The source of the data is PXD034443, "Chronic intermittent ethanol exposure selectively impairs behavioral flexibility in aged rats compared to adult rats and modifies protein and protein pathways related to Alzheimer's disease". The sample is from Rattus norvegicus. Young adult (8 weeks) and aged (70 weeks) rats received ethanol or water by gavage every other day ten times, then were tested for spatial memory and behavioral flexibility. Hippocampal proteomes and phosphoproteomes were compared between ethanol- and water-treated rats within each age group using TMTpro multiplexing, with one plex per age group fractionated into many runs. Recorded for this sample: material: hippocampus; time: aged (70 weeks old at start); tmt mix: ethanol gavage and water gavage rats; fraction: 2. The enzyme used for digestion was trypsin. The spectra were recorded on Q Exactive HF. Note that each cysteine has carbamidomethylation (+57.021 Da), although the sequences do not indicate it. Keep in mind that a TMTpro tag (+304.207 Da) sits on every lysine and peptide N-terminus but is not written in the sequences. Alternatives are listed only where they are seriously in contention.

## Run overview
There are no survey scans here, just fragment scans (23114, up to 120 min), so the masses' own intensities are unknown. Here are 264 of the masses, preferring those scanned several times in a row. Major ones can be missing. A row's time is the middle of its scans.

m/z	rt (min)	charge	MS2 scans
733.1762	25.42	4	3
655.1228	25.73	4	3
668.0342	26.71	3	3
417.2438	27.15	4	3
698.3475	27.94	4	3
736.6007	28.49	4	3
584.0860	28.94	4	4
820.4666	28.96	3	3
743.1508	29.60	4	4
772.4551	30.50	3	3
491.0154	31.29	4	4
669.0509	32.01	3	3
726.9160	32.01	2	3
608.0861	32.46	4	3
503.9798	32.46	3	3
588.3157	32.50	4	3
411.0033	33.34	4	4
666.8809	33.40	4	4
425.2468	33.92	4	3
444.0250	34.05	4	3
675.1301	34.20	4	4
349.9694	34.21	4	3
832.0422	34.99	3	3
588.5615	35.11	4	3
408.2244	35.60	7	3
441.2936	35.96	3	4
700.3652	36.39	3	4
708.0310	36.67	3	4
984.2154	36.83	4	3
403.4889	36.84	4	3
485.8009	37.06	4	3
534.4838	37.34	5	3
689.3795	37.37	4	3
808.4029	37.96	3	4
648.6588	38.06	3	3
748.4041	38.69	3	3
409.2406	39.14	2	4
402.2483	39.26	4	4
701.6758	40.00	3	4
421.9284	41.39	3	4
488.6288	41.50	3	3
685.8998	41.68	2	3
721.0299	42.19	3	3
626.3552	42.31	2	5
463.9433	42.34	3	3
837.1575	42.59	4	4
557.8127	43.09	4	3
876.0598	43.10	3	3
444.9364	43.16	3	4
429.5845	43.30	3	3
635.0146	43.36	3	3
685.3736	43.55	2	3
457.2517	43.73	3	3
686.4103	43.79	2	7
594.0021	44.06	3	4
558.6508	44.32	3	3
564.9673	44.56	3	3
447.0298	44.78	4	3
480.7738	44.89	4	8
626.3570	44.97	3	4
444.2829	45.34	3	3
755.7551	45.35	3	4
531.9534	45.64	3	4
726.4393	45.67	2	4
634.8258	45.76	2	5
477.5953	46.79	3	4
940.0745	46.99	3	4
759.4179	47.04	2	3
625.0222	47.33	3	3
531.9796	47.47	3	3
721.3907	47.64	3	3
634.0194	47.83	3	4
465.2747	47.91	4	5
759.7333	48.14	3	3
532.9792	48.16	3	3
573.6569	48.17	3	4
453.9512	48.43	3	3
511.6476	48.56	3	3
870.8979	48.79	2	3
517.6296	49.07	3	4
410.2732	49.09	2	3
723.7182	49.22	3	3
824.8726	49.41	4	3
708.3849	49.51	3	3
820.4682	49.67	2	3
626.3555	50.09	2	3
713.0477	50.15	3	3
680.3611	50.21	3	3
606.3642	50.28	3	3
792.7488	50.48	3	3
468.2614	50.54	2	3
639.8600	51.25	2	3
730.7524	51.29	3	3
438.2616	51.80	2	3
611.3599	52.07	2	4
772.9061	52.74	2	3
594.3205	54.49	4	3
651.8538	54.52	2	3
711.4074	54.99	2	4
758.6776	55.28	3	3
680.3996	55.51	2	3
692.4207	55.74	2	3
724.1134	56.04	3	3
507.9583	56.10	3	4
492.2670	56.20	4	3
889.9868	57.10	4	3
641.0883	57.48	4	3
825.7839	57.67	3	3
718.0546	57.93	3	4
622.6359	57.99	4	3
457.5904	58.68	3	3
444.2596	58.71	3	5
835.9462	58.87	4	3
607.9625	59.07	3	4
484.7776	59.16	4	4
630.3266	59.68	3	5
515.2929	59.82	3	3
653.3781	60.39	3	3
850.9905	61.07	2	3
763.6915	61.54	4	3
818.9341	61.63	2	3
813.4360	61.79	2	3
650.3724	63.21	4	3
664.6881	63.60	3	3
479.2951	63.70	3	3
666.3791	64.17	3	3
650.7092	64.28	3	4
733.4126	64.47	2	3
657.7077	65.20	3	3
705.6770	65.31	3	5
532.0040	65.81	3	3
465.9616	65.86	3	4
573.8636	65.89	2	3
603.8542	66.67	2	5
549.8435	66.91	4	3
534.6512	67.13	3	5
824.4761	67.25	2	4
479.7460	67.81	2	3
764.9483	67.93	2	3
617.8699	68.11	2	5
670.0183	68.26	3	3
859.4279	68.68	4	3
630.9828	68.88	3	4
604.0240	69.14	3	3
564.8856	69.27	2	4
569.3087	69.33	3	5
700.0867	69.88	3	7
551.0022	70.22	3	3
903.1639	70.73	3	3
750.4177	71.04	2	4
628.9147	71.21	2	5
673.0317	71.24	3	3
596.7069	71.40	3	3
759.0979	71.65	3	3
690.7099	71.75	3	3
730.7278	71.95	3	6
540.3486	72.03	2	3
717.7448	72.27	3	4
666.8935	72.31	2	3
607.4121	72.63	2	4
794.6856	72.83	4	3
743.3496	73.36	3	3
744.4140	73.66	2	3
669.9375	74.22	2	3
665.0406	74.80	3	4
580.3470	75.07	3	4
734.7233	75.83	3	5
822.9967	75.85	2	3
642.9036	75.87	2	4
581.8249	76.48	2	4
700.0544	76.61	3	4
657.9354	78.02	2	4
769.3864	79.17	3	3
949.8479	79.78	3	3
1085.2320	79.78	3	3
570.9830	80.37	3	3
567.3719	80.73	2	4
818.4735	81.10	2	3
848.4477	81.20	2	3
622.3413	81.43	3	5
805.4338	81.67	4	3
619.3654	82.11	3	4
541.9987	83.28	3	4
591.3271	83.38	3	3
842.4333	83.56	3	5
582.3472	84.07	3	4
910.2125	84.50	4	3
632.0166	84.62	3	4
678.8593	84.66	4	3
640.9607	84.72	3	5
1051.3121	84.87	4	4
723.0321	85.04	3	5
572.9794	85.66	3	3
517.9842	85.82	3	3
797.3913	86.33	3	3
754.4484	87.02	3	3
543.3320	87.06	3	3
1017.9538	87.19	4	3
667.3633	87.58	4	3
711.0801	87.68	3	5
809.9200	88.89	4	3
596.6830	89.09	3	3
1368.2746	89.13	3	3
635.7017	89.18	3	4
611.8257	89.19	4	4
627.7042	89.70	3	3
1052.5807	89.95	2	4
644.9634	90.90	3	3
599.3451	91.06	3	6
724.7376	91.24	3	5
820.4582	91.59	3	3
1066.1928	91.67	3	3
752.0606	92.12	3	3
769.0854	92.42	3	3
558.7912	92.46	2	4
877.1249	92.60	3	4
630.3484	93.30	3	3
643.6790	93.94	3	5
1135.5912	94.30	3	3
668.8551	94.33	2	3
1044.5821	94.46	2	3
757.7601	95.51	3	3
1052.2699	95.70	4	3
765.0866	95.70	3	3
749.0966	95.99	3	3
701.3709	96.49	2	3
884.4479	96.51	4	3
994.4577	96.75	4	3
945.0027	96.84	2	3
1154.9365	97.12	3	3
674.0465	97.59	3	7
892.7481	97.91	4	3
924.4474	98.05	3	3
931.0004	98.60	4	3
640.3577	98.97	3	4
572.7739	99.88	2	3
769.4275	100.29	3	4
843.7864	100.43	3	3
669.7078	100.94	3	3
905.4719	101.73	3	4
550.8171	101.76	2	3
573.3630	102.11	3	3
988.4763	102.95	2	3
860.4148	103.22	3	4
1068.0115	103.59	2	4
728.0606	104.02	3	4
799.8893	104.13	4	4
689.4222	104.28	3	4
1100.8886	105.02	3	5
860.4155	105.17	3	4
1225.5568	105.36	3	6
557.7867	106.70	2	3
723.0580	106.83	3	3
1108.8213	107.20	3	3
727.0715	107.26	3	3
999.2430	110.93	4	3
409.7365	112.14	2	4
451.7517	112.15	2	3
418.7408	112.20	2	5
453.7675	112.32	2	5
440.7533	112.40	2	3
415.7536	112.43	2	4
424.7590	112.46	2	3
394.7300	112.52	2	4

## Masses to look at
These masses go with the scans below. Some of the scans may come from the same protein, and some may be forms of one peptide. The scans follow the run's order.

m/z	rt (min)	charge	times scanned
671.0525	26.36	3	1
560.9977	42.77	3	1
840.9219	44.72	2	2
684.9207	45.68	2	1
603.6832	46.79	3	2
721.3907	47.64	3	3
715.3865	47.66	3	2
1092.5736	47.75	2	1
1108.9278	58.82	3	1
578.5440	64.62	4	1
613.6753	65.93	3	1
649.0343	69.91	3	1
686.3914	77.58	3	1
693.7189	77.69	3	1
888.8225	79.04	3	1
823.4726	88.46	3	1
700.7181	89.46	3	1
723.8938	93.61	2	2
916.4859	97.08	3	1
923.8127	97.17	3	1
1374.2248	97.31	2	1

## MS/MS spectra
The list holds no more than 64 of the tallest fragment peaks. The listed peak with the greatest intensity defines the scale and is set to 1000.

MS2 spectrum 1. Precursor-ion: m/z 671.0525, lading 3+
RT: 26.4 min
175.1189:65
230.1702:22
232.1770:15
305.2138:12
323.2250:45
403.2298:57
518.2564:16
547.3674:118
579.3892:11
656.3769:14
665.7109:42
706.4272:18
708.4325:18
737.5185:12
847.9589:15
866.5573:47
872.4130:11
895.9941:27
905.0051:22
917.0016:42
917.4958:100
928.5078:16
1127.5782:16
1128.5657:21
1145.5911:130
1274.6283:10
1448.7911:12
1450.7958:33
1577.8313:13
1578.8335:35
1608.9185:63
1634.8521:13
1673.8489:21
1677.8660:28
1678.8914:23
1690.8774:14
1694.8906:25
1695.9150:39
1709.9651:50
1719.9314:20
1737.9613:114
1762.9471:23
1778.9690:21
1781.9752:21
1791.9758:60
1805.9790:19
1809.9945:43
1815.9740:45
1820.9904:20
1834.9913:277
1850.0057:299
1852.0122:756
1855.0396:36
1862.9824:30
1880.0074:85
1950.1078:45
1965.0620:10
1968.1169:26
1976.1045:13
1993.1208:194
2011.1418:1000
Peptide: KEPSTVSRDEVR - 0.90
Annotation: 175.1189 is y(1); 403.2298 is y(3); 518.2564 is y(4); 1145.5911 is y(10); 1274.6283 is y(11); 737.5185 is b(1); 866.5573 is b(2); 1608.9185 is b(9); 1737.9613 is b(10); 1127.5782 is y(10)-H2O; 1128.5657 is y(10)-NH3; 1709.9651 is a(10); 2011.1418 is precursor; 305.2138 is cleaved tag

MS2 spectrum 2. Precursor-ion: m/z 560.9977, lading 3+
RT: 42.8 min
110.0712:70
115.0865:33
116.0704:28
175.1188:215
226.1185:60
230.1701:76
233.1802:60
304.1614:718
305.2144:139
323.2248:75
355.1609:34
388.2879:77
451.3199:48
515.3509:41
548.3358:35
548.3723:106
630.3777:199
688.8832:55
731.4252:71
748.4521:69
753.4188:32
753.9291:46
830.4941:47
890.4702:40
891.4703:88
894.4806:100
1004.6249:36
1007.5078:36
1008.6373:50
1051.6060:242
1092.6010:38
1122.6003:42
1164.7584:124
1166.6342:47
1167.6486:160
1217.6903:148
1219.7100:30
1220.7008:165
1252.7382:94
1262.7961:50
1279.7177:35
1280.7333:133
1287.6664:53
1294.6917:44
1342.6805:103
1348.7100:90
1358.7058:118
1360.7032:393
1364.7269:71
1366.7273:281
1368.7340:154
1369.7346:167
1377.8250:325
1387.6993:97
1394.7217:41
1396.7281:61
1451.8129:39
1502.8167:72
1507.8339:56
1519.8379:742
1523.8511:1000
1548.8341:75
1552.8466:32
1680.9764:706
Peptide: PLDTVKDER - 0.99
Annotation: 175.1188 is y(1); 304.1614 is y(2); 1051.6060 is y(6); 1166.6342 is y(7); 1279.7177 is y(8); 515.3509 is b(2); 630.3777 is b(3); 731.4252 is b(4); 830.4941 is b(5); 1262.7961 is b(6); 1377.8250 is b(7); 753.9291 is b(8) 2+; 1680.9764 is precursor; 748.4521 is internal-DTVK; 305.2144 is cleaved tag

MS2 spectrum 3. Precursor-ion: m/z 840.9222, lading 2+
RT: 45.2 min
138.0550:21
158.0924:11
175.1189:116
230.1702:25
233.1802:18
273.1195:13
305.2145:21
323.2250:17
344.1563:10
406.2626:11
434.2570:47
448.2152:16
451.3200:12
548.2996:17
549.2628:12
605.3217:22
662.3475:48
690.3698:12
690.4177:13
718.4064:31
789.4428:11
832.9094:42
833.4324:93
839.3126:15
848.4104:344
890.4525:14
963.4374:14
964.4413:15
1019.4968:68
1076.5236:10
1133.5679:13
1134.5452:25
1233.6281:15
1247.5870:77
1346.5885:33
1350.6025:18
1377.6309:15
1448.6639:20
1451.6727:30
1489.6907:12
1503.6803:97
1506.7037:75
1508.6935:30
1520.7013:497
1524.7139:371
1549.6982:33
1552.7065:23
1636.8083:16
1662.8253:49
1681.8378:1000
Peptide: ENGIN(+0.98)GELTSADR - 0.99
Annotation: 175.1189 is y(1); 448.2152 is y(4); 549.2628 is y(5); 662.3475 is y(6); 848.4104 is y(8); 963.4374 is y(9); 1076.5236 is y(10); 1247.5870 is y(12); 434.2570 is b(1); 548.2996 is b(2); 605.3217 is b(3); 718.4064 is b(4); 833.4324 is b(5); 890.4525 is b(6); 1019.4968 is b(7); 1233.6281 is b(9); 158.0924 is y(1)-NH3; 273.1195 is y(2)-NH3; 344.1563 is y(3)-NH3; 1489.6907 is b(12)-NH3; 406.2626 is a(1); 305.2145 is cleaved tag; 964.4413 is y(9) iso1

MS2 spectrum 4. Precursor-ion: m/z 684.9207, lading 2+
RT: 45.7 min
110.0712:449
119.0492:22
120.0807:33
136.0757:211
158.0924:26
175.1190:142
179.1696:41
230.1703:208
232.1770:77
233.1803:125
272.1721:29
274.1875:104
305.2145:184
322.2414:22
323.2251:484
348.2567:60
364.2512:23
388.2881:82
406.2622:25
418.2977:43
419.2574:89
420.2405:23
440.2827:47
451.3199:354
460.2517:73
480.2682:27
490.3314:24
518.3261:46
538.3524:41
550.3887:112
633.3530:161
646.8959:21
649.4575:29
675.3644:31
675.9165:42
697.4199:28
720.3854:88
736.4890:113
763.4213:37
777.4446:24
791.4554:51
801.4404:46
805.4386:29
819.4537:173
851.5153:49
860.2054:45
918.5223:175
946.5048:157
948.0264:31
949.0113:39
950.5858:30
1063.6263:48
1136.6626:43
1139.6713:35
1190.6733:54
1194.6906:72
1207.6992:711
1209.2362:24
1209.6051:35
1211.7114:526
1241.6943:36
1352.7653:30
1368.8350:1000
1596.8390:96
Peptide: NVDSVVK - 0.99
Annotation: 451.3199 is y(1); 550.3887 is y(2); 649.4575 is y(3); 736.4890 is y(4); 851.5153 is y(5); 950.5858 is y(6); 419.2574 is b(1); 518.3261 is b(2); 633.3530 is b(3); 720.3854 is b(4); 819.4537 is b(5); 918.5223 is b(6); 801.4404 is b(5)-H2O; 490.3314 is a(2); 791.4554 is a(5); 675.9165 is precursor-H2O 2+; 1368.8350 is precursor; 305.2145 is cleaved tag

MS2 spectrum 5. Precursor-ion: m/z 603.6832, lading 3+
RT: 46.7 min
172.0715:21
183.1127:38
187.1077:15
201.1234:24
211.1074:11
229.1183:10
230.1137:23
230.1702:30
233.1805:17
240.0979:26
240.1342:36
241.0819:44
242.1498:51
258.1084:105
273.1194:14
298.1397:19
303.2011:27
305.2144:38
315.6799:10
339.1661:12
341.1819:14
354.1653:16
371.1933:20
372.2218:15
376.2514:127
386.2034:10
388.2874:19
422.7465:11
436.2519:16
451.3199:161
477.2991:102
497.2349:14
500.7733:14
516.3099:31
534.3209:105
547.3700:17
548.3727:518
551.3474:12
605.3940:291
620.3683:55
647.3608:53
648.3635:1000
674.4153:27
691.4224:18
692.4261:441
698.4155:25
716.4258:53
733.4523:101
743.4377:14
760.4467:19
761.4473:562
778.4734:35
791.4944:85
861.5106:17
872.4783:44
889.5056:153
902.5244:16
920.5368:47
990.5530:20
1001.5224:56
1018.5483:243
Peptide: ATGNLQEVSGPK - 0.99
Annotation: 451.3199 is y(1); 548.3727 is y(2); 605.3940 is y(3); 303.2011 is y(3) 2+; 692.4261 is y(4); 791.4944 is y(5); 920.5368 is y(6); 376.2514 is b(1); 477.2991 is b(2); 534.3209 is b(3); 648.3635 is b(4); 761.4473 is b(5); 889.5056 is b(6); 1018.5483 is b(7); 674.4153 is y(4)-H2O; 902.5244 is y(6)-H2O; 516.3099 is b(3)-H2O; 743.4377 is b(5)-H2O; 872.4783 is b(6)-NH3; 1001.5224 is b(7)-NH3; 620.3683 is a(4); 733.4523 is a(5); 861.5106 is a(6); 990.5530 is a(7); 172.0715 is internal-GN; 187.1077 is internal-VS; 201.1234 is internal-EV-CO; 211.1074 is internal-EV-H2O; 229.1183 is internal-EV; 230.1137 is internal-QE-CO; 240.0979 is internal-QE-H2O; 242.1498 is internal-LQ; 258.1084 is internal-QE; 273.1194 is internal-TGN; 341.1819 is internal-VSGP; 371.1933 is internal-LQE; 386.2034 is internal-TGNL; 305.2144 is cleaved tag

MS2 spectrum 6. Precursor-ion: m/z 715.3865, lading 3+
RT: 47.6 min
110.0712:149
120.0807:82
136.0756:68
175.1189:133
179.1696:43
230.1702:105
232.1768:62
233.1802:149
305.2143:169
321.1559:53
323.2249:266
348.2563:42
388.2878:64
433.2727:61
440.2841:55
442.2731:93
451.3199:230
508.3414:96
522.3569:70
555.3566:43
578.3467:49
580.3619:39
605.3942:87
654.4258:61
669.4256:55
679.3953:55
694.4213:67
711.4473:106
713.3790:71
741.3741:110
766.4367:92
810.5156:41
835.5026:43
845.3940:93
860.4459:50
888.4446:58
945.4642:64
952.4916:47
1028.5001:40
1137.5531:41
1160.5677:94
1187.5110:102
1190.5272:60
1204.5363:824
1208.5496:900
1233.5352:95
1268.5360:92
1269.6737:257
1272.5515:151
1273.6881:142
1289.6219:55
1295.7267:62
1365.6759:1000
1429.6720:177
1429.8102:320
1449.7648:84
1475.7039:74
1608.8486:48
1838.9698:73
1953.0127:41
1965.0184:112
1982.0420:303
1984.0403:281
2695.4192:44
Peptide: TTATSGESAQAPS(-18.01)AFK - 0.30 / HLVGVCYTEEEAK picked at isotope +1 - 0.25 / TTATSGES(-18.01)AQAPSAFK - 0.10 / another sequence or form - 0.35
Annotation under the best match: 451.3199 is y(1); 669.4256 is y(3); 835.5026 is y(5); 578.3467 is b(3); 679.3953 is b(4); 952.4916 is b(7); 120.0807 is F immonium; 305.2143 is cleaved tag

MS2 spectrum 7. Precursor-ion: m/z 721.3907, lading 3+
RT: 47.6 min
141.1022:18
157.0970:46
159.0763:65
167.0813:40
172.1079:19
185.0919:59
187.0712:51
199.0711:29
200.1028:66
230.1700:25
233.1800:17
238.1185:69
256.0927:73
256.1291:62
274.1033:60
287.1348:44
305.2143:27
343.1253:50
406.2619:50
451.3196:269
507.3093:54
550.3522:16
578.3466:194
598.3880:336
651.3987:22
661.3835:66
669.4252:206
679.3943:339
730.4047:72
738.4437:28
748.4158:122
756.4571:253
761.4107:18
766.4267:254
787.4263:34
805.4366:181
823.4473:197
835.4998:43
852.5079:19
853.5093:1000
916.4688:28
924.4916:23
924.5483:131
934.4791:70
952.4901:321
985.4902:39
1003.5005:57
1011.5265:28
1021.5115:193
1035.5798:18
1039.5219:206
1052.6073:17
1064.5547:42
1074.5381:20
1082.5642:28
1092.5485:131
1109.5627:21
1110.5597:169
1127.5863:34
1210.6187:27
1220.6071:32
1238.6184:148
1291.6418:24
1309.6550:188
Peptide: TTATSGESAQAPSAFK - 0.99
Annotation: 451.3196 is y(1); 598.3880 is y(2); 669.4252 is y(3); 756.4571 is y(4); 853.5093 is y(5); 924.5483 is y(6); 1052.6073 is y(7); 406.2619 is b(1); 507.3093 is b(2); 578.3466 is b(3); 679.3943 is b(4); 766.4267 is b(5); 823.4473 is b(6); 952.4901 is b(7); 1039.5219 is b(8); 1110.5597 is b(9); 1238.6184 is b(10); 1309.6550 is b(11); 738.4437 is y(4)-H2O; 835.4998 is y(5)-H2O; 1035.5798 is y(7)-NH3; 661.3835 is b(4)-H2O; 748.4158 is b(5)-H2O; 805.4366 is b(6)-H2O; 934.4791 is b(7)-H2O; 1021.5115 is b(8)-H2O; 1092.5485 is b(9)-H2O; 1220.6071 is b(10)-H2O; 1291.6418 is b(11)-H2O; 550.3522 is a(3); 651.3987 is a(4); 924.4916 is a(7); 1011.5265 is a(8); 1082.5642 is a(9); 1210.6187 is a(10); 157.0970 is internal-PS-CO; 159.0763 is internal-SA; 167.0813 is internal-PS-H2O; 172.1079 is internal-AQ-CO; 185.0919 is internal-PS; 187.0712 is internal-GE; 200.1028 is internal-AQ; 238.1185 is internal-APS-H2O; 256.0927 is internal-SGE-H2O; 256.1291 is internal-APS; 274.1033 is internal-SGE; 287.1348 is internal-SAQ; 305.2143 is cleaved tag

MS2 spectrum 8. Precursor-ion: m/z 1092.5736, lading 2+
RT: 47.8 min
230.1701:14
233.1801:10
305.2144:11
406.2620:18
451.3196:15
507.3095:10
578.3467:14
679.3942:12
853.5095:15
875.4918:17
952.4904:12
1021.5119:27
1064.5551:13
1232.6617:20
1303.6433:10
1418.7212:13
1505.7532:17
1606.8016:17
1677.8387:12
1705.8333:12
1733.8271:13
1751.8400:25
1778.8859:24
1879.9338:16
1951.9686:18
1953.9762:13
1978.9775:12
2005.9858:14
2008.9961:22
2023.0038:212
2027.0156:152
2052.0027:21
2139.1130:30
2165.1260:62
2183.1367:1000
Peptide: unknown

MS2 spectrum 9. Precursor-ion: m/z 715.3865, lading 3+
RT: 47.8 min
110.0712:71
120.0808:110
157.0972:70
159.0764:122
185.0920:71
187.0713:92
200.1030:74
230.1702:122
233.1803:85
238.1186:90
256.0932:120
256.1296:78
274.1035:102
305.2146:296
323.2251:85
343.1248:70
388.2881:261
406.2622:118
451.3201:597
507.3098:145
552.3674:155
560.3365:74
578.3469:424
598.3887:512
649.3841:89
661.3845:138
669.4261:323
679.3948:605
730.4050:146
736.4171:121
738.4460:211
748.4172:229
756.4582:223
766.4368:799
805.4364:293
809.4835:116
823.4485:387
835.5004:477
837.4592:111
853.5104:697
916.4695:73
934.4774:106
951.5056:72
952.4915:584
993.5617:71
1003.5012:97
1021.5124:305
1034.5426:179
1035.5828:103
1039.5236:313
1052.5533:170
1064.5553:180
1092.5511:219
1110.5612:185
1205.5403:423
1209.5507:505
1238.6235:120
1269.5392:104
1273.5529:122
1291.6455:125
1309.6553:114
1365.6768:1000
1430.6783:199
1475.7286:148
Peptide: none found

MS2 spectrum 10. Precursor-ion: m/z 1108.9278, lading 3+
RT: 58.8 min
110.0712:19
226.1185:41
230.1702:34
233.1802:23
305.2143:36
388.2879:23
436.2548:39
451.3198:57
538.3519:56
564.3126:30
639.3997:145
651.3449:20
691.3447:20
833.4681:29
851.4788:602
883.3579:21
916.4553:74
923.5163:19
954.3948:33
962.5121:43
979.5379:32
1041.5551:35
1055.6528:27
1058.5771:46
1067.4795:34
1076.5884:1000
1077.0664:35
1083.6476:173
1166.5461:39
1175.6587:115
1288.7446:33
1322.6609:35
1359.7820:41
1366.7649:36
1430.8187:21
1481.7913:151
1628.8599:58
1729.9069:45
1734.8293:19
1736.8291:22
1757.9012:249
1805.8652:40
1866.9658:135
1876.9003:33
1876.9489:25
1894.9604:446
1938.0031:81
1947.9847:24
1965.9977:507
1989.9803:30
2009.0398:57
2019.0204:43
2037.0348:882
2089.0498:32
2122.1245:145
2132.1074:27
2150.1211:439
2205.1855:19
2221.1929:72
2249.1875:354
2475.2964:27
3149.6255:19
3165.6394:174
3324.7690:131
Peptide: MQSKPGEDFEHAALVPQPDTSK - 0.99
Annotation: 451.3198 is y(1); 538.3519 is y(2); 639.3997 is y(3); 851.4788 is y(5); 979.5379 is y(6); 1076.5884 is y(7); 1175.6587 is y(8); 1288.7446 is y(9); 1359.7820 is y(10); 1430.8187 is y(11); 436.2548 is b(1); 564.3126 is b(2); 651.3449 is b(3); 1083.6476 is b(4); 1366.7649 is b(7); 1481.7913 is b(8); 1628.8599 is b(9); 1757.9012 is b(10); 1894.9604 is b(11); 1965.9977 is b(12); 2037.0348 is b(13); 2150.1211 is b(14); 2249.1875 is b(15); 833.4681 is y(5)-H2O; 962.5121 is y(6)-NH3; 1058.5771 is y(7)-H2O; 1876.9489 is b(11)-H2O; 1947.9847 is b(12)-H2O; 2019.0204 is b(13)-H2O; 2132.1074 is b(14)-H2O; 1055.6528 is a(4); 1729.9069 is a(10); 1866.9658 is a(11); 1938.0031 is a(12); 2009.0398 is a(13); 2122.1245 is a(14); 2221.1929 is a(15); 3324.7690 is precursor; 226.1185 is internal-PQ; 110.0712 is H immonium; 305.2143 is cleaved tag

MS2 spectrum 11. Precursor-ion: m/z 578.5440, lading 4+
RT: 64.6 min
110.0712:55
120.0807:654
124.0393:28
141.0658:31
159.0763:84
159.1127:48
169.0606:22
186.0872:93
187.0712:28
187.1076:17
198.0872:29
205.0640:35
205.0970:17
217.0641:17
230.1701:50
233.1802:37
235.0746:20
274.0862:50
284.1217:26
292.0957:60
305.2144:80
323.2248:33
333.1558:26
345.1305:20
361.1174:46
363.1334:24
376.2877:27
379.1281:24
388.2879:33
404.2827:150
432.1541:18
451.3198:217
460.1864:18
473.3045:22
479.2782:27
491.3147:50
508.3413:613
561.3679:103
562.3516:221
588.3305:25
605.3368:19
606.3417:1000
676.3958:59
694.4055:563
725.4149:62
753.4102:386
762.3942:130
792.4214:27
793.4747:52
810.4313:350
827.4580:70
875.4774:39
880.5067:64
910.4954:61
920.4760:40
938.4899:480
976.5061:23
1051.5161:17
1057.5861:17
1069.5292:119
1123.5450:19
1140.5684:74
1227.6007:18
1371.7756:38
Peptide: VSDFGQMASGM(+15.99)SVDAGK - 0.99
Annotation: 451.3198 is y(1); 508.3413 is y(2); 694.4055 is y(4); 793.4747 is y(5); 880.5067 is y(6); 404.2827 is b(1); 491.3147 is b(2); 606.3417 is b(3); 753.4102 is b(4); 810.4313 is b(5); 938.4899 is b(6); 1069.5292 is b(7); 1140.5684 is b(8); 1227.6007 is b(9); 561.3679 is y(3)-H2O; 562.3516 is y(3)-NH3; 676.3958 is y(4)-H2O; 473.3045 is b(2)-H2O; 588.3305 is b(3)-H2O; 792.4214 is b(5)-H2O; 920.4760 is b(6)-H2O; 1051.5161 is b(7)-H2O; 1123.5450 is b(8)-NH3; 376.2877 is a(1); 725.4149 is a(4); 910.4954 is a(6); 141.0658 is internal-AS-H2O; 159.0763 is internal-AS; 159.1127 is internal-SV-CO; 186.0872 is internal-GQ; 187.0712 is internal-DA; 187.1076 is internal-SV; 205.0640 is internal-GM(+15.99); 205.0970 is internal-FG; 217.0641 is internal-M(+15.99)S-H2O; 235.0746 is internal-M(+15.99)S; 274.0862 is internal-SGM(+15.99)-H2O; 292.0957 is internal-SGM(+15.99); 333.1558 is internal-FGQ; 363.1334 is internal-ASGM(+15.99); 379.1281 is internal-SGM(+15.99)S; 120.0807 is F immonium; 305.2144 is cleaved tag

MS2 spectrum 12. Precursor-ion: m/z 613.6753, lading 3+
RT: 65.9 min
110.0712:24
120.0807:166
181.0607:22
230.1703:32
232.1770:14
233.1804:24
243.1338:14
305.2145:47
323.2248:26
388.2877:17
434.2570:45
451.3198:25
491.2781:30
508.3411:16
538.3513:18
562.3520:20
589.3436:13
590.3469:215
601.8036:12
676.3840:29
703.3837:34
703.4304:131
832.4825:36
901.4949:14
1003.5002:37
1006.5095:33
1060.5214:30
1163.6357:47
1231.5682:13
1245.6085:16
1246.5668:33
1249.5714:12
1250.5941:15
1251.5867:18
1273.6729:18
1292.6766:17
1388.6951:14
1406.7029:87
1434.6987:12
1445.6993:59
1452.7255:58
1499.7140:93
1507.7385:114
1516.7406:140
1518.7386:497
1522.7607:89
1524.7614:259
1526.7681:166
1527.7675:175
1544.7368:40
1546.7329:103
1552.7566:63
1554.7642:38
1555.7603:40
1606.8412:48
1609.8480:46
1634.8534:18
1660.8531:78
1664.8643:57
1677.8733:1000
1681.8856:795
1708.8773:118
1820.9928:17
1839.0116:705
Peptide: none found

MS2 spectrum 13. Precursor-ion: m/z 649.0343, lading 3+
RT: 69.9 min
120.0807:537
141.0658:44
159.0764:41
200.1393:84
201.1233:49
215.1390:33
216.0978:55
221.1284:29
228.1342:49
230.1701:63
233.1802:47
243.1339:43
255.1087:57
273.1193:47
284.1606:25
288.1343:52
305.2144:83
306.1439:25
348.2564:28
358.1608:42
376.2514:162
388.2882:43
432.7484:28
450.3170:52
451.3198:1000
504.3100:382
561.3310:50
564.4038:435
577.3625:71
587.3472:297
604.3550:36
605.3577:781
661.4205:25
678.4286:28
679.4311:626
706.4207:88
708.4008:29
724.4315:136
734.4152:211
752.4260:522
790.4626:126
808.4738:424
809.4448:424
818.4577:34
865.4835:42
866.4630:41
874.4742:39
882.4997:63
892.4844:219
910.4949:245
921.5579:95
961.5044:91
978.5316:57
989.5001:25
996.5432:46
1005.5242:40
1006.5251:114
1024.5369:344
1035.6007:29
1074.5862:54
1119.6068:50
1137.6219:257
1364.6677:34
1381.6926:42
Peptide: AQTFGTNLEDIK - 0.99
Annotation: 451.3198 is y(1); 564.4038 is y(2); 679.4311 is y(3); 808.4738 is y(4); 921.5579 is y(5); 1035.6007 is y(6); 376.2514 is b(1); 504.3100 is b(2); 605.3577 is b(3); 752.4260 is b(4); 809.4448 is b(5); 910.4949 is b(6); 1024.5369 is b(7); 1137.6219 is b(8); 1381.6926 is b(10); 661.4205 is y(3)-H2O; 790.4626 is y(4)-H2O; 587.3472 is b(3)-H2O; 734.4152 is b(4)-H2O; 892.4844 is b(6)-H2O; 1006.5251 is b(7)-H2O; 1119.6068 is b(8)-H2O; 1364.6677 is b(10)-NH3; 348.2564 is a(1); 577.3625 is a(3); 724.4315 is a(4); 882.4997 is a(6); 996.5432 is a(7); 141.0658 is internal-GT-H2O; 159.0764 is internal-GT; 200.1393 is internal-NL-CO; 215.1390 is internal-LE-CO; 216.0978 is internal-TN; 228.1342 is internal-NL; 243.1339 is internal-LE; 255.1087 is internal-GTN-H2O; 273.1193 is internal-GTN; 288.1343 is internal-TFG-H2O; 306.1439 is internal-TFG; 358.1608 is internal-LED; 120.0807 is F immonium; 305.2144 is cleaved tag

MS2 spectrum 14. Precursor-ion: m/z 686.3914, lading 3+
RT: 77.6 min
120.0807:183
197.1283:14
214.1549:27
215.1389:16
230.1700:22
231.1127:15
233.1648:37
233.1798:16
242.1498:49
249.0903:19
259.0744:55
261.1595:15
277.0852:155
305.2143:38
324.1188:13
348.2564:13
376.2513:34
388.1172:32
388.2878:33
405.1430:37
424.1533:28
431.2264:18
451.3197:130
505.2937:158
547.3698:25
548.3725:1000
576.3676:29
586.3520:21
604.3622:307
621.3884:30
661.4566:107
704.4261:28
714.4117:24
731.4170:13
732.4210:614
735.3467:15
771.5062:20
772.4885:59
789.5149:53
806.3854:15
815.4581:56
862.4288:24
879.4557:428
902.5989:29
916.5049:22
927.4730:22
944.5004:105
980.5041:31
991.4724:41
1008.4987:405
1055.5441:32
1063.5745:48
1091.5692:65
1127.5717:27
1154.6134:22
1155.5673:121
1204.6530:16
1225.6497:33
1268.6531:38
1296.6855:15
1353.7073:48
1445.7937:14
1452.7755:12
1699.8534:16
Peptide: AEVQM(+15.99)EFIQLPK - 0.99
Annotation: 451.3197 is y(1); 548.3725 is y(2); 661.4566 is y(3); 789.5149 is y(4); 902.5989 is y(5); 376.2513 is b(1); 505.2937 is b(2); 604.3622 is b(3); 732.4210 is b(4); 879.4557 is b(5); 1008.4987 is b(6); 1155.5673 is b(7); 1268.6531 is b(8); 771.5062 is y(4)-H2O; 772.4885 is y(4)-NH3; 586.3520 is b(3)-H2O; 714.4117 is b(4)-H2O; 815.4581 is b(5)-CH4SO; 862.4288 is b(5)-NH3; 944.5004 is b(6)-CH4SO; 991.4724 is b(6)-NH3; 1091.5692 is b(7)-CH4SO; 1204.6530 is b(8)-CH4SO; 1445.7937 is b(10)-CH4SO; 348.2564 is a(1); 576.3676 is a(3); 704.4261 is a(4); 980.5041 is a(6); 1127.5717 is a(7); 214.1549 is internal-IQ-CO; 233.1648 is internal-FI-CO; 242.1498 is internal-IQ; 249.0903 is internal-M(+15.99)E-CO; 259.0744 is internal-M(+15.99)E-H2O; 261.1595 is internal-FI; 277.0852 is internal-M(+15.99)E; 405.1430 is internal-QM(+15.99)E; 424.1533 is internal-M(+15.99)EF; 120.0807 is F immonium; 305.2143 is cleaved tag

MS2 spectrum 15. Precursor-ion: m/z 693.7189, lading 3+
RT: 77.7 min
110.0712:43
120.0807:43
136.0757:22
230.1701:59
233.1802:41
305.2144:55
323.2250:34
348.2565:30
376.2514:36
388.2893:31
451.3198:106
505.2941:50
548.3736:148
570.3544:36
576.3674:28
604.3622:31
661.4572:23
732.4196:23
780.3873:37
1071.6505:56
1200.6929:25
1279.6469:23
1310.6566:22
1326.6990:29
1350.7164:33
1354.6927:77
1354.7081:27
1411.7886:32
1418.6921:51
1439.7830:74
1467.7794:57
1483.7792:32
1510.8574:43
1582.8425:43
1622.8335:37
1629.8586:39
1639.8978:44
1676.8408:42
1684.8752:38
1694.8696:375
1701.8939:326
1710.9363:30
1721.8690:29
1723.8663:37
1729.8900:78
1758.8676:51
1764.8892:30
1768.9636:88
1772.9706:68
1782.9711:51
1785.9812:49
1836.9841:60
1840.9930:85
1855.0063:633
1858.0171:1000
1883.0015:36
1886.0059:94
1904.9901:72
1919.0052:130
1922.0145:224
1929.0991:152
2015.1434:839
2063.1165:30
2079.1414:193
Peptide: AEVQM(+15.99)EFIQLPK plus a sodium ion in place of a proton (+21.982 Da), site not determined - 0.40 / another sequence or form - 0.60
Annotation: 451.3198 is y(1); 548.3736 is y(2); 661.4572 is y(3); 1200.6929 is y(7); 376.2514 is b(1); 505.2941 is b(2); 604.3622 is b(3); 732.4196 is b(4); 1418.6921 is b(9); 1411.7886 is y(9)-CH4SO; 1510.8574 is y(10)-CH4SO; 1639.8978 is y(11)-CH4SO; 1354.6927 is b(9)-CH4SO; 1467.7794 is b(10)-CH4SO; 348.2565 is a(1); 576.3674 is a(3); 2079.1414 is precursor; 120.0807 is F immonium; 305.2144 is cleaved tag

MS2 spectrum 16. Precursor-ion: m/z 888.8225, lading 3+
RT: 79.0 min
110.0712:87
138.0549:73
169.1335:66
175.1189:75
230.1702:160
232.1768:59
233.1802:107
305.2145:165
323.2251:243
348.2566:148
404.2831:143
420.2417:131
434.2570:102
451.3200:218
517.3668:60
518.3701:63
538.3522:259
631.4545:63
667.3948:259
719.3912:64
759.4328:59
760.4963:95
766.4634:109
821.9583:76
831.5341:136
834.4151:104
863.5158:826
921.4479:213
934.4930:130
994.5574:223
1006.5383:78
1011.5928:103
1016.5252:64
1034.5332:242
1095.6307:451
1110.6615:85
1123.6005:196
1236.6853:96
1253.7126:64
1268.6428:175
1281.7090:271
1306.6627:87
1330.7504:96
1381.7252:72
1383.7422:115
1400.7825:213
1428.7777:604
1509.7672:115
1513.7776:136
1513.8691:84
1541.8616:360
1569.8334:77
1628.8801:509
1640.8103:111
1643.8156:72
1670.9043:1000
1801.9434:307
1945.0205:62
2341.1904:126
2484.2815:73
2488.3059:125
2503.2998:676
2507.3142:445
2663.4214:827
Peptide: DQKDWFIEMPVESK - 0.99
Annotation: 451.3200 is y(1); 538.3522 is y(2); 667.3948 is y(3); 766.4634 is y(4); 863.5158 is y(5); 994.5574 is y(6); 1123.6005 is y(7); 1236.6853 is y(8); 1383.7422 is y(9); 1569.8334 is y(10); 420.2417 is b(1); 1095.6307 is b(4); 1281.7090 is b(5); 1428.7777 is b(6); 1541.8616 is b(7); 1670.9043 is b(8); 1801.9434 is b(9); 834.4151 is y(11)-NH3 2+; 1253.7126 is a(5); 1400.7825 is a(6); 1513.8691 is a(7); 305.2145 is cleaved tag

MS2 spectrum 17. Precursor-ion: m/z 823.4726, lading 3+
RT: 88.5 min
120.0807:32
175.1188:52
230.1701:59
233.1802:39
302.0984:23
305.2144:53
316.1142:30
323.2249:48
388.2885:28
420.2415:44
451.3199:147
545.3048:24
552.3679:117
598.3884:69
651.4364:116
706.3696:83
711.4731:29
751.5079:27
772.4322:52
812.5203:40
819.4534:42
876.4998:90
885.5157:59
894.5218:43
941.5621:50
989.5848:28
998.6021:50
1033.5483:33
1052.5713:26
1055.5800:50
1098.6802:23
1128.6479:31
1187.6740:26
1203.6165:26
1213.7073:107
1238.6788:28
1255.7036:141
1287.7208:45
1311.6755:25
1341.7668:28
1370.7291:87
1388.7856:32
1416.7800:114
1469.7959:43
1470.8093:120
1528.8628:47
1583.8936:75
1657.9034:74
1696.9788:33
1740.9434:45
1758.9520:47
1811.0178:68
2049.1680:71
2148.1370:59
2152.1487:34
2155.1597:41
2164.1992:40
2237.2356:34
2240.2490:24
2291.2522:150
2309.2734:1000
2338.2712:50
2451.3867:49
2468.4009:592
Peptide: DFKVDQEIINIIQER - 0.99
Annotation: 175.1188 is y(1); 545.3048 is y(4); 772.4322 is y(6); 885.5157 is y(7); 998.6021 is y(8); 1255.7036 is y(10); 1370.7291 is y(11); 1469.7959 is y(12); 2049.1680 is y(14); 420.2415 is b(1); 1098.6802 is b(4); 1213.7073 is b(5); 1341.7668 is b(6); 1470.8093 is b(7); 1583.8936 is b(8); 1696.9788 is b(9); 1811.0178 is b(10); 1238.6788 is y(10)-NH3; 2468.4009 is precursor; 120.0807 is F immonium; 305.2144 is cleaved tag

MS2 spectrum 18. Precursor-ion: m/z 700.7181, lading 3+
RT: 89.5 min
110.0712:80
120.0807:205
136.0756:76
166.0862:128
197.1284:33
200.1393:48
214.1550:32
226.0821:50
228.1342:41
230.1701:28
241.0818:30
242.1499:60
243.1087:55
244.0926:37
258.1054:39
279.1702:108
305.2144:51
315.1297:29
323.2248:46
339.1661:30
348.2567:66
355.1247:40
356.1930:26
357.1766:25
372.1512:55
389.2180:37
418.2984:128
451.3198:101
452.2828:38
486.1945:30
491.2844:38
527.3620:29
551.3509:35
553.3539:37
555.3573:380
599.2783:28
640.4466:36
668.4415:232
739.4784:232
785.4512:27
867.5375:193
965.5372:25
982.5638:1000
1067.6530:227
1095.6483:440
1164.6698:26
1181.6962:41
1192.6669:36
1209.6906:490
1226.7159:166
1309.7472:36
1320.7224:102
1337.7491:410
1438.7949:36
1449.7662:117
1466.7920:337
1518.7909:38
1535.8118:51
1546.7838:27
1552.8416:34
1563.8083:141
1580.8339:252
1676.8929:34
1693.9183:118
Peptide: LHIAQDINQENLQLF - 0.99
Annotation: 166.0862 is y(1); 279.1702 is y(2); 418.2984 is b(1); 555.3573 is b(2); 668.4415 is b(3); 739.4784 is b(4); 867.5375 is b(5); 982.5638 is b(6); 1095.6483 is b(7); 1209.6906 is b(8); 1337.7491 is b(9); 1466.7920 is b(10); 1580.8339 is b(11); 1693.9183 is b(12); 389.2180 is y(3)-H2O; 965.5372 is b(6)-NH3; 1192.6669 is b(8)-NH3; 1320.7224 is b(9)-NH3; 1449.7662 is b(10)-NH3; 1563.8083 is b(11)-NH3; 1676.8929 is b(12)-NH3; 527.3620 is a(2); 640.4466 is a(3); 1067.6530 is a(7); 1181.6962 is a(8); 1309.7472 is a(9); 1438.7949 is a(10); 1552.8416 is a(11); 200.1393 is internal-IN-CO; 214.1550 is internal-LQ-CO; 228.1342 is internal-IN; 242.1499 is internal-LQ; 243.1087 is internal-NQ; 244.0926 is internal-QD; 315.1297 is internal-AQD; 356.1930 is internal-INQ; 357.1766 is internal-QDI; 372.1512 is internal-NQE; 486.1945 is internal-NQEN; 110.0712 is H immonium; 120.0807 is F immonium; 305.2144 is cleaved tag

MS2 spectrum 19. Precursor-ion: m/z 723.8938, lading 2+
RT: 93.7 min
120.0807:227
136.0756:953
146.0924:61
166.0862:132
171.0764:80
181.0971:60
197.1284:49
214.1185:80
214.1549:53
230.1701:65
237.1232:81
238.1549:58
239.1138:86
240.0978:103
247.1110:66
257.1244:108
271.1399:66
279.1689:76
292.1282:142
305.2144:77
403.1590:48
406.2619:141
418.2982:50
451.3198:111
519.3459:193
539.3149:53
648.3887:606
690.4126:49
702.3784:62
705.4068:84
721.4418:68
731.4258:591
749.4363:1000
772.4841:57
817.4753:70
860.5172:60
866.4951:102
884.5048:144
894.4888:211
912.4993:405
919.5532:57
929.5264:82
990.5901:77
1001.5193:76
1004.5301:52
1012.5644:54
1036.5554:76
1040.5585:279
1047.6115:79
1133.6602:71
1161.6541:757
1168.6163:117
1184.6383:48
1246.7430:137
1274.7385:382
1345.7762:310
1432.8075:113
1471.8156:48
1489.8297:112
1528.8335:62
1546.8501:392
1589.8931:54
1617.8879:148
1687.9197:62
Peptide: TLETYQQLF - 0.99
Annotation: 166.0862 is y(1); 279.1689 is y(2); 406.2619 is b(1); 519.3459 is b(2); 648.3887 is b(3); 749.4363 is b(4); 912.4993 is b(5); 1040.5585 is b(6); 1168.6163 is b(7); 731.4258 is b(4)-H2O; 894.4888 is b(5)-H2O; 721.4418 is a(4); 884.5048 is a(5); 1012.5644 is a(6); 257.1244 is internal-QQ; 292.1282 is internal-YQ; 120.0807 is F immonium; 136.0756 is Y immonium; 305.2144 is cleaved tag

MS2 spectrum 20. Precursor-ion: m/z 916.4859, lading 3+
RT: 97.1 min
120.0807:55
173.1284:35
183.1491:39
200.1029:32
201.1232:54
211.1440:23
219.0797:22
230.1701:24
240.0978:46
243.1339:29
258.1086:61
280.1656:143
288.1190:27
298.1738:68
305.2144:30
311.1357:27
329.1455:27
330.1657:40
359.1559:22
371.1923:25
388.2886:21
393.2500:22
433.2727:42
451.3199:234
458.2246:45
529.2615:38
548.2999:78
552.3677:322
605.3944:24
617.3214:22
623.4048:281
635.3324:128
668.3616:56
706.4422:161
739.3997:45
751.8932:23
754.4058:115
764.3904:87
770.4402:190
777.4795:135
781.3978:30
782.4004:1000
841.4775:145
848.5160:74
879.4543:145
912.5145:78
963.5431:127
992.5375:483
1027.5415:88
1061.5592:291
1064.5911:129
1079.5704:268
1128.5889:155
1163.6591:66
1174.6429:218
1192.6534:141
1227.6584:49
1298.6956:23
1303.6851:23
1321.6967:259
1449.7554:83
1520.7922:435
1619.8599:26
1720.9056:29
Peptide: QDSFPISLEQAVTDAAM(+15.99)ATK - 0.99
Annotation: 451.3199 is y(1); 552.3677 is y(2); 623.4048 is y(3); 770.4402 is y(4); 841.4775 is y(5); 912.5145 is y(6); 1027.5415 is y(7); 1128.5889 is y(8); 1227.6584 is y(9); 1298.6956 is y(10); 433.2727 is b(1); 548.2999 is b(2); 635.3324 is b(3); 782.4004 is b(4); 879.4543 is b(5); 992.5375 is b(6); 1079.5704 is b(7); 1192.6534 is b(8); 1321.6967 is b(9); 1449.7554 is b(10); 1520.7922 is b(11); 1619.8599 is b(12); 1720.9056 is b(13); 605.3944 is y(3)-H2O; 706.4422 is y(4)-CH4SO; 777.4795 is y(5)-CH4SO; 848.5160 is y(6)-CH4SO; 963.5431 is y(7)-CH4SO; 1064.5911 is y(8)-CH4SO; 1163.6591 is y(9)-CH4SO; 617.3214 is b(3)-H2O; 764.3904 is b(4)-H2O; 1061.5592 is b(7)-H2O; 1174.6429 is b(8)-H2O; 1303.6851 is b(9)-H2O; 754.4058 is a(4); 173.1284 is internal-IS-CO; 183.1491 is internal-PI-CO; 200.1029 is internal-QA; 201.1232 is internal-IS; 211.1440 is internal-PI; 219.0797 is internal-AM(+15.99); 240.0978 is internal-EQ-H2O; 243.1339 is internal-LE; 258.1086 is internal-EQ; 280.1656 is internal-PIS-H2O; 288.1190 is internal-TDA; 298.1738 is internal-PIS; 311.1357 is internal-EQA-H2O; 329.1455 is internal-EQA; 330.1657 is internal-SLE; 359.1559 is internal-TDAA; 371.1923 is internal-LEQ; 458.2246 is internal-SLEQ; 668.3616 is internal-PISLEQ; 120.0807 is F immonium; 305.2144 is cleaved tag

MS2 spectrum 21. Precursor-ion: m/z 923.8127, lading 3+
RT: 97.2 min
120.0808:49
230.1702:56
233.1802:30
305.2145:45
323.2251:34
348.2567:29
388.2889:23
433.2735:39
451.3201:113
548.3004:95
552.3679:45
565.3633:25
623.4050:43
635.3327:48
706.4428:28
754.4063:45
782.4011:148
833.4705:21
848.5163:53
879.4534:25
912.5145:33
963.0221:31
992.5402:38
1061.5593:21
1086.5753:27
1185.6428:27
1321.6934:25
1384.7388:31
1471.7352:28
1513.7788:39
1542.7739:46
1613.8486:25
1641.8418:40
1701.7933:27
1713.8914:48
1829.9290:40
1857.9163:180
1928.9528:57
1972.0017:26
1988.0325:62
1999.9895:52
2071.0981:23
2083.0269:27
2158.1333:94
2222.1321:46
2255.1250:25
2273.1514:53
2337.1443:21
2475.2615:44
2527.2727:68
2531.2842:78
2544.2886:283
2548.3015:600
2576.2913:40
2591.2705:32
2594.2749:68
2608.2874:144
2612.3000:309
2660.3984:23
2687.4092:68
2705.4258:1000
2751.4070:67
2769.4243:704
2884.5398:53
Peptide: unknown

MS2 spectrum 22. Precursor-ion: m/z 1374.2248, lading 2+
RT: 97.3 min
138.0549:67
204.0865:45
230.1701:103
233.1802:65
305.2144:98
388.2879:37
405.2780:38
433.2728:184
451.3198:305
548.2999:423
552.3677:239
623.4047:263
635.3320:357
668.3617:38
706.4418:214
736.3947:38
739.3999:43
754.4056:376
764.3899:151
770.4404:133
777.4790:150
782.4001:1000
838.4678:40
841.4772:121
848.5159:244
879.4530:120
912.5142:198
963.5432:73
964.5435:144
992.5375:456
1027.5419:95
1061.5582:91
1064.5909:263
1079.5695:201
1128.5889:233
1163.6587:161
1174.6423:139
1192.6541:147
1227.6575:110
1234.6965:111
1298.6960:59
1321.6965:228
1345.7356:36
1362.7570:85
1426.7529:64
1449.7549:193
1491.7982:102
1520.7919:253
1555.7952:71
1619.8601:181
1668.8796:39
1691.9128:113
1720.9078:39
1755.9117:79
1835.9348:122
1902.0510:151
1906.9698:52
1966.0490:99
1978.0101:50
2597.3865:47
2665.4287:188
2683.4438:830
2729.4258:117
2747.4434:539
The same neutral mass as scan 20, at another charge and at about the same time. Shared peaks include scan 20's y(3), y(4), y(5), y(6), y(7), y(8), y(9) and y(10).
Peptide: QDSFPISLEQAVTDAAM(+15.99)ATK - 0.99
Annotation: 451.3198 is y(1); 552.3677 is y(2); 623.4047 is y(3); 770.4404 is y(4); 841.4772 is y(5); 912.5142 is y(6); 1027.5419 is y(7); 1128.5889 is y(8); 1227.6575 is y(9); 1298.6960 is y(10); 1426.7529 is y(11); 1555.7952 is y(12); 1668.8796 is y(13); 1755.9117 is y(14); 1966.0490 is y(16); 433.2728 is b(1); 548.2999 is b(2); 635.3320 is b(3); 782.4001 is b(4); 879.4530 is b(5); 992.5375 is b(6); 1079.5695 is b(7); 1192.6541 is b(8); 1321.6965 is b(9); 1449.7549 is b(10); 1520.7919 is b(11); 1619.8601 is b(12); 1720.9078 is b(13); 1835.9348 is b(14); 1906.9698 is b(15); 1978.0101 is b(16); 706.4418 is y(4)-CH4SO; 777.4790 is y(5)-CH4SO; 848.5159 is y(6)-CH4SO; 963.5432 is y(7)-CH4SO; 1064.5909 is y(8)-CH4SO; 1163.6587 is y(9)-CH4SO; 1234.6965 is y(10)-CH4SO; 1362.7570 is y(11)-CH4SO; 1491.7982 is y(12)-CH4SO; 1691.9128 is y(14)-CH4SO; 1902.0510 is y(16)-CH4SO; 764.3899 is b(4)-H2O; 1061.5582 is b(7)-H2O; 1174.6423 is b(8)-H2O; 405.2780 is a(1); 754.4056 is a(4); 964.5435 is a(6); 2747.4434 is precursor; 668.3617 is internal-PISLEQ; 305.2144 is cleaved tag

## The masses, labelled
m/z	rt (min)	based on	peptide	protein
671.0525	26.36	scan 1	KEPSTVSRDEVR	Map2
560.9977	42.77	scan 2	PLDTVKDER	Map2
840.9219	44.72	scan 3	ENGIN(+0.98)GELTSADR	Map2
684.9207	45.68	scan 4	NVDSVVK	Iqgap2
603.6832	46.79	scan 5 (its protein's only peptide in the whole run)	ATGNLQEVSGPK	Oxr1 (rests on one peptide)
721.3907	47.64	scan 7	TTATSGESAQAPSAFK	Map2
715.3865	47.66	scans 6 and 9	TTATSGESAQAPS(-18.01)AFK (only a guess)	Map2, if the peptide is right
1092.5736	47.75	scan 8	unlabelled	-
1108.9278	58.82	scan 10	MQSKPGEDFEHAALVPQPDTSK	Map2
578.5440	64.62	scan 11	VSDFGQMASGM(+15.99)SVDAGK	Map2
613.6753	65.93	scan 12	unlabelled	-
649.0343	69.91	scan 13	AQTFGTNLEDIK	Map2
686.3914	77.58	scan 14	AEVQM(+15.99)EFIQLPK	Map2
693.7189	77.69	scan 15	AEVQM(+15.99)EFIQLPK and a sodium ion in place of a proton (+21.982 Da), position not fixed by the fragments (only a guess)	Map2, if the peptide is right
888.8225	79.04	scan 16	DQKDWFIEMPVESK	Map2
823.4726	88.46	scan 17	DFKVDQEIINIIQER	Ndufb10
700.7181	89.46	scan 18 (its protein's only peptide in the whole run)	LHIAQDINQENLQLF	Ndrg3 (rests on one peptide)
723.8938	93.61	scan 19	TLETYQQLF	Iqgap2
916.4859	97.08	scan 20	QDSFPISLEQAVTDAAM(+15.99)ATK	Map2
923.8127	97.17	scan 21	unlabelled	-
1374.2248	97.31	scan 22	QDSFPISLEQAVTDAAM(+15.99)ATK	Map2

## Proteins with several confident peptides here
- Scans 1, 2, 3, 7, 10, 11, 13, 14, 16, 20 and 22: 10 peptides of Microtubule-associated protein 2 (Map2, P15146). These scans cover residues 72-84, 184-205, 227-238, 261-274, 325-333, 496-515, 1057-1073, 1197-1208, 1455-1466 and 1513-1528 of its 1861 residues. Scans 6 and 15 may belong here too.
- Scans 4 and 19: 2 peptides of IQ motif containing GTPase activating protein 2 (Iqgap2, A0A8I6AM38). These scans cover residues 720-726 and 881-889 of its 1575 residues.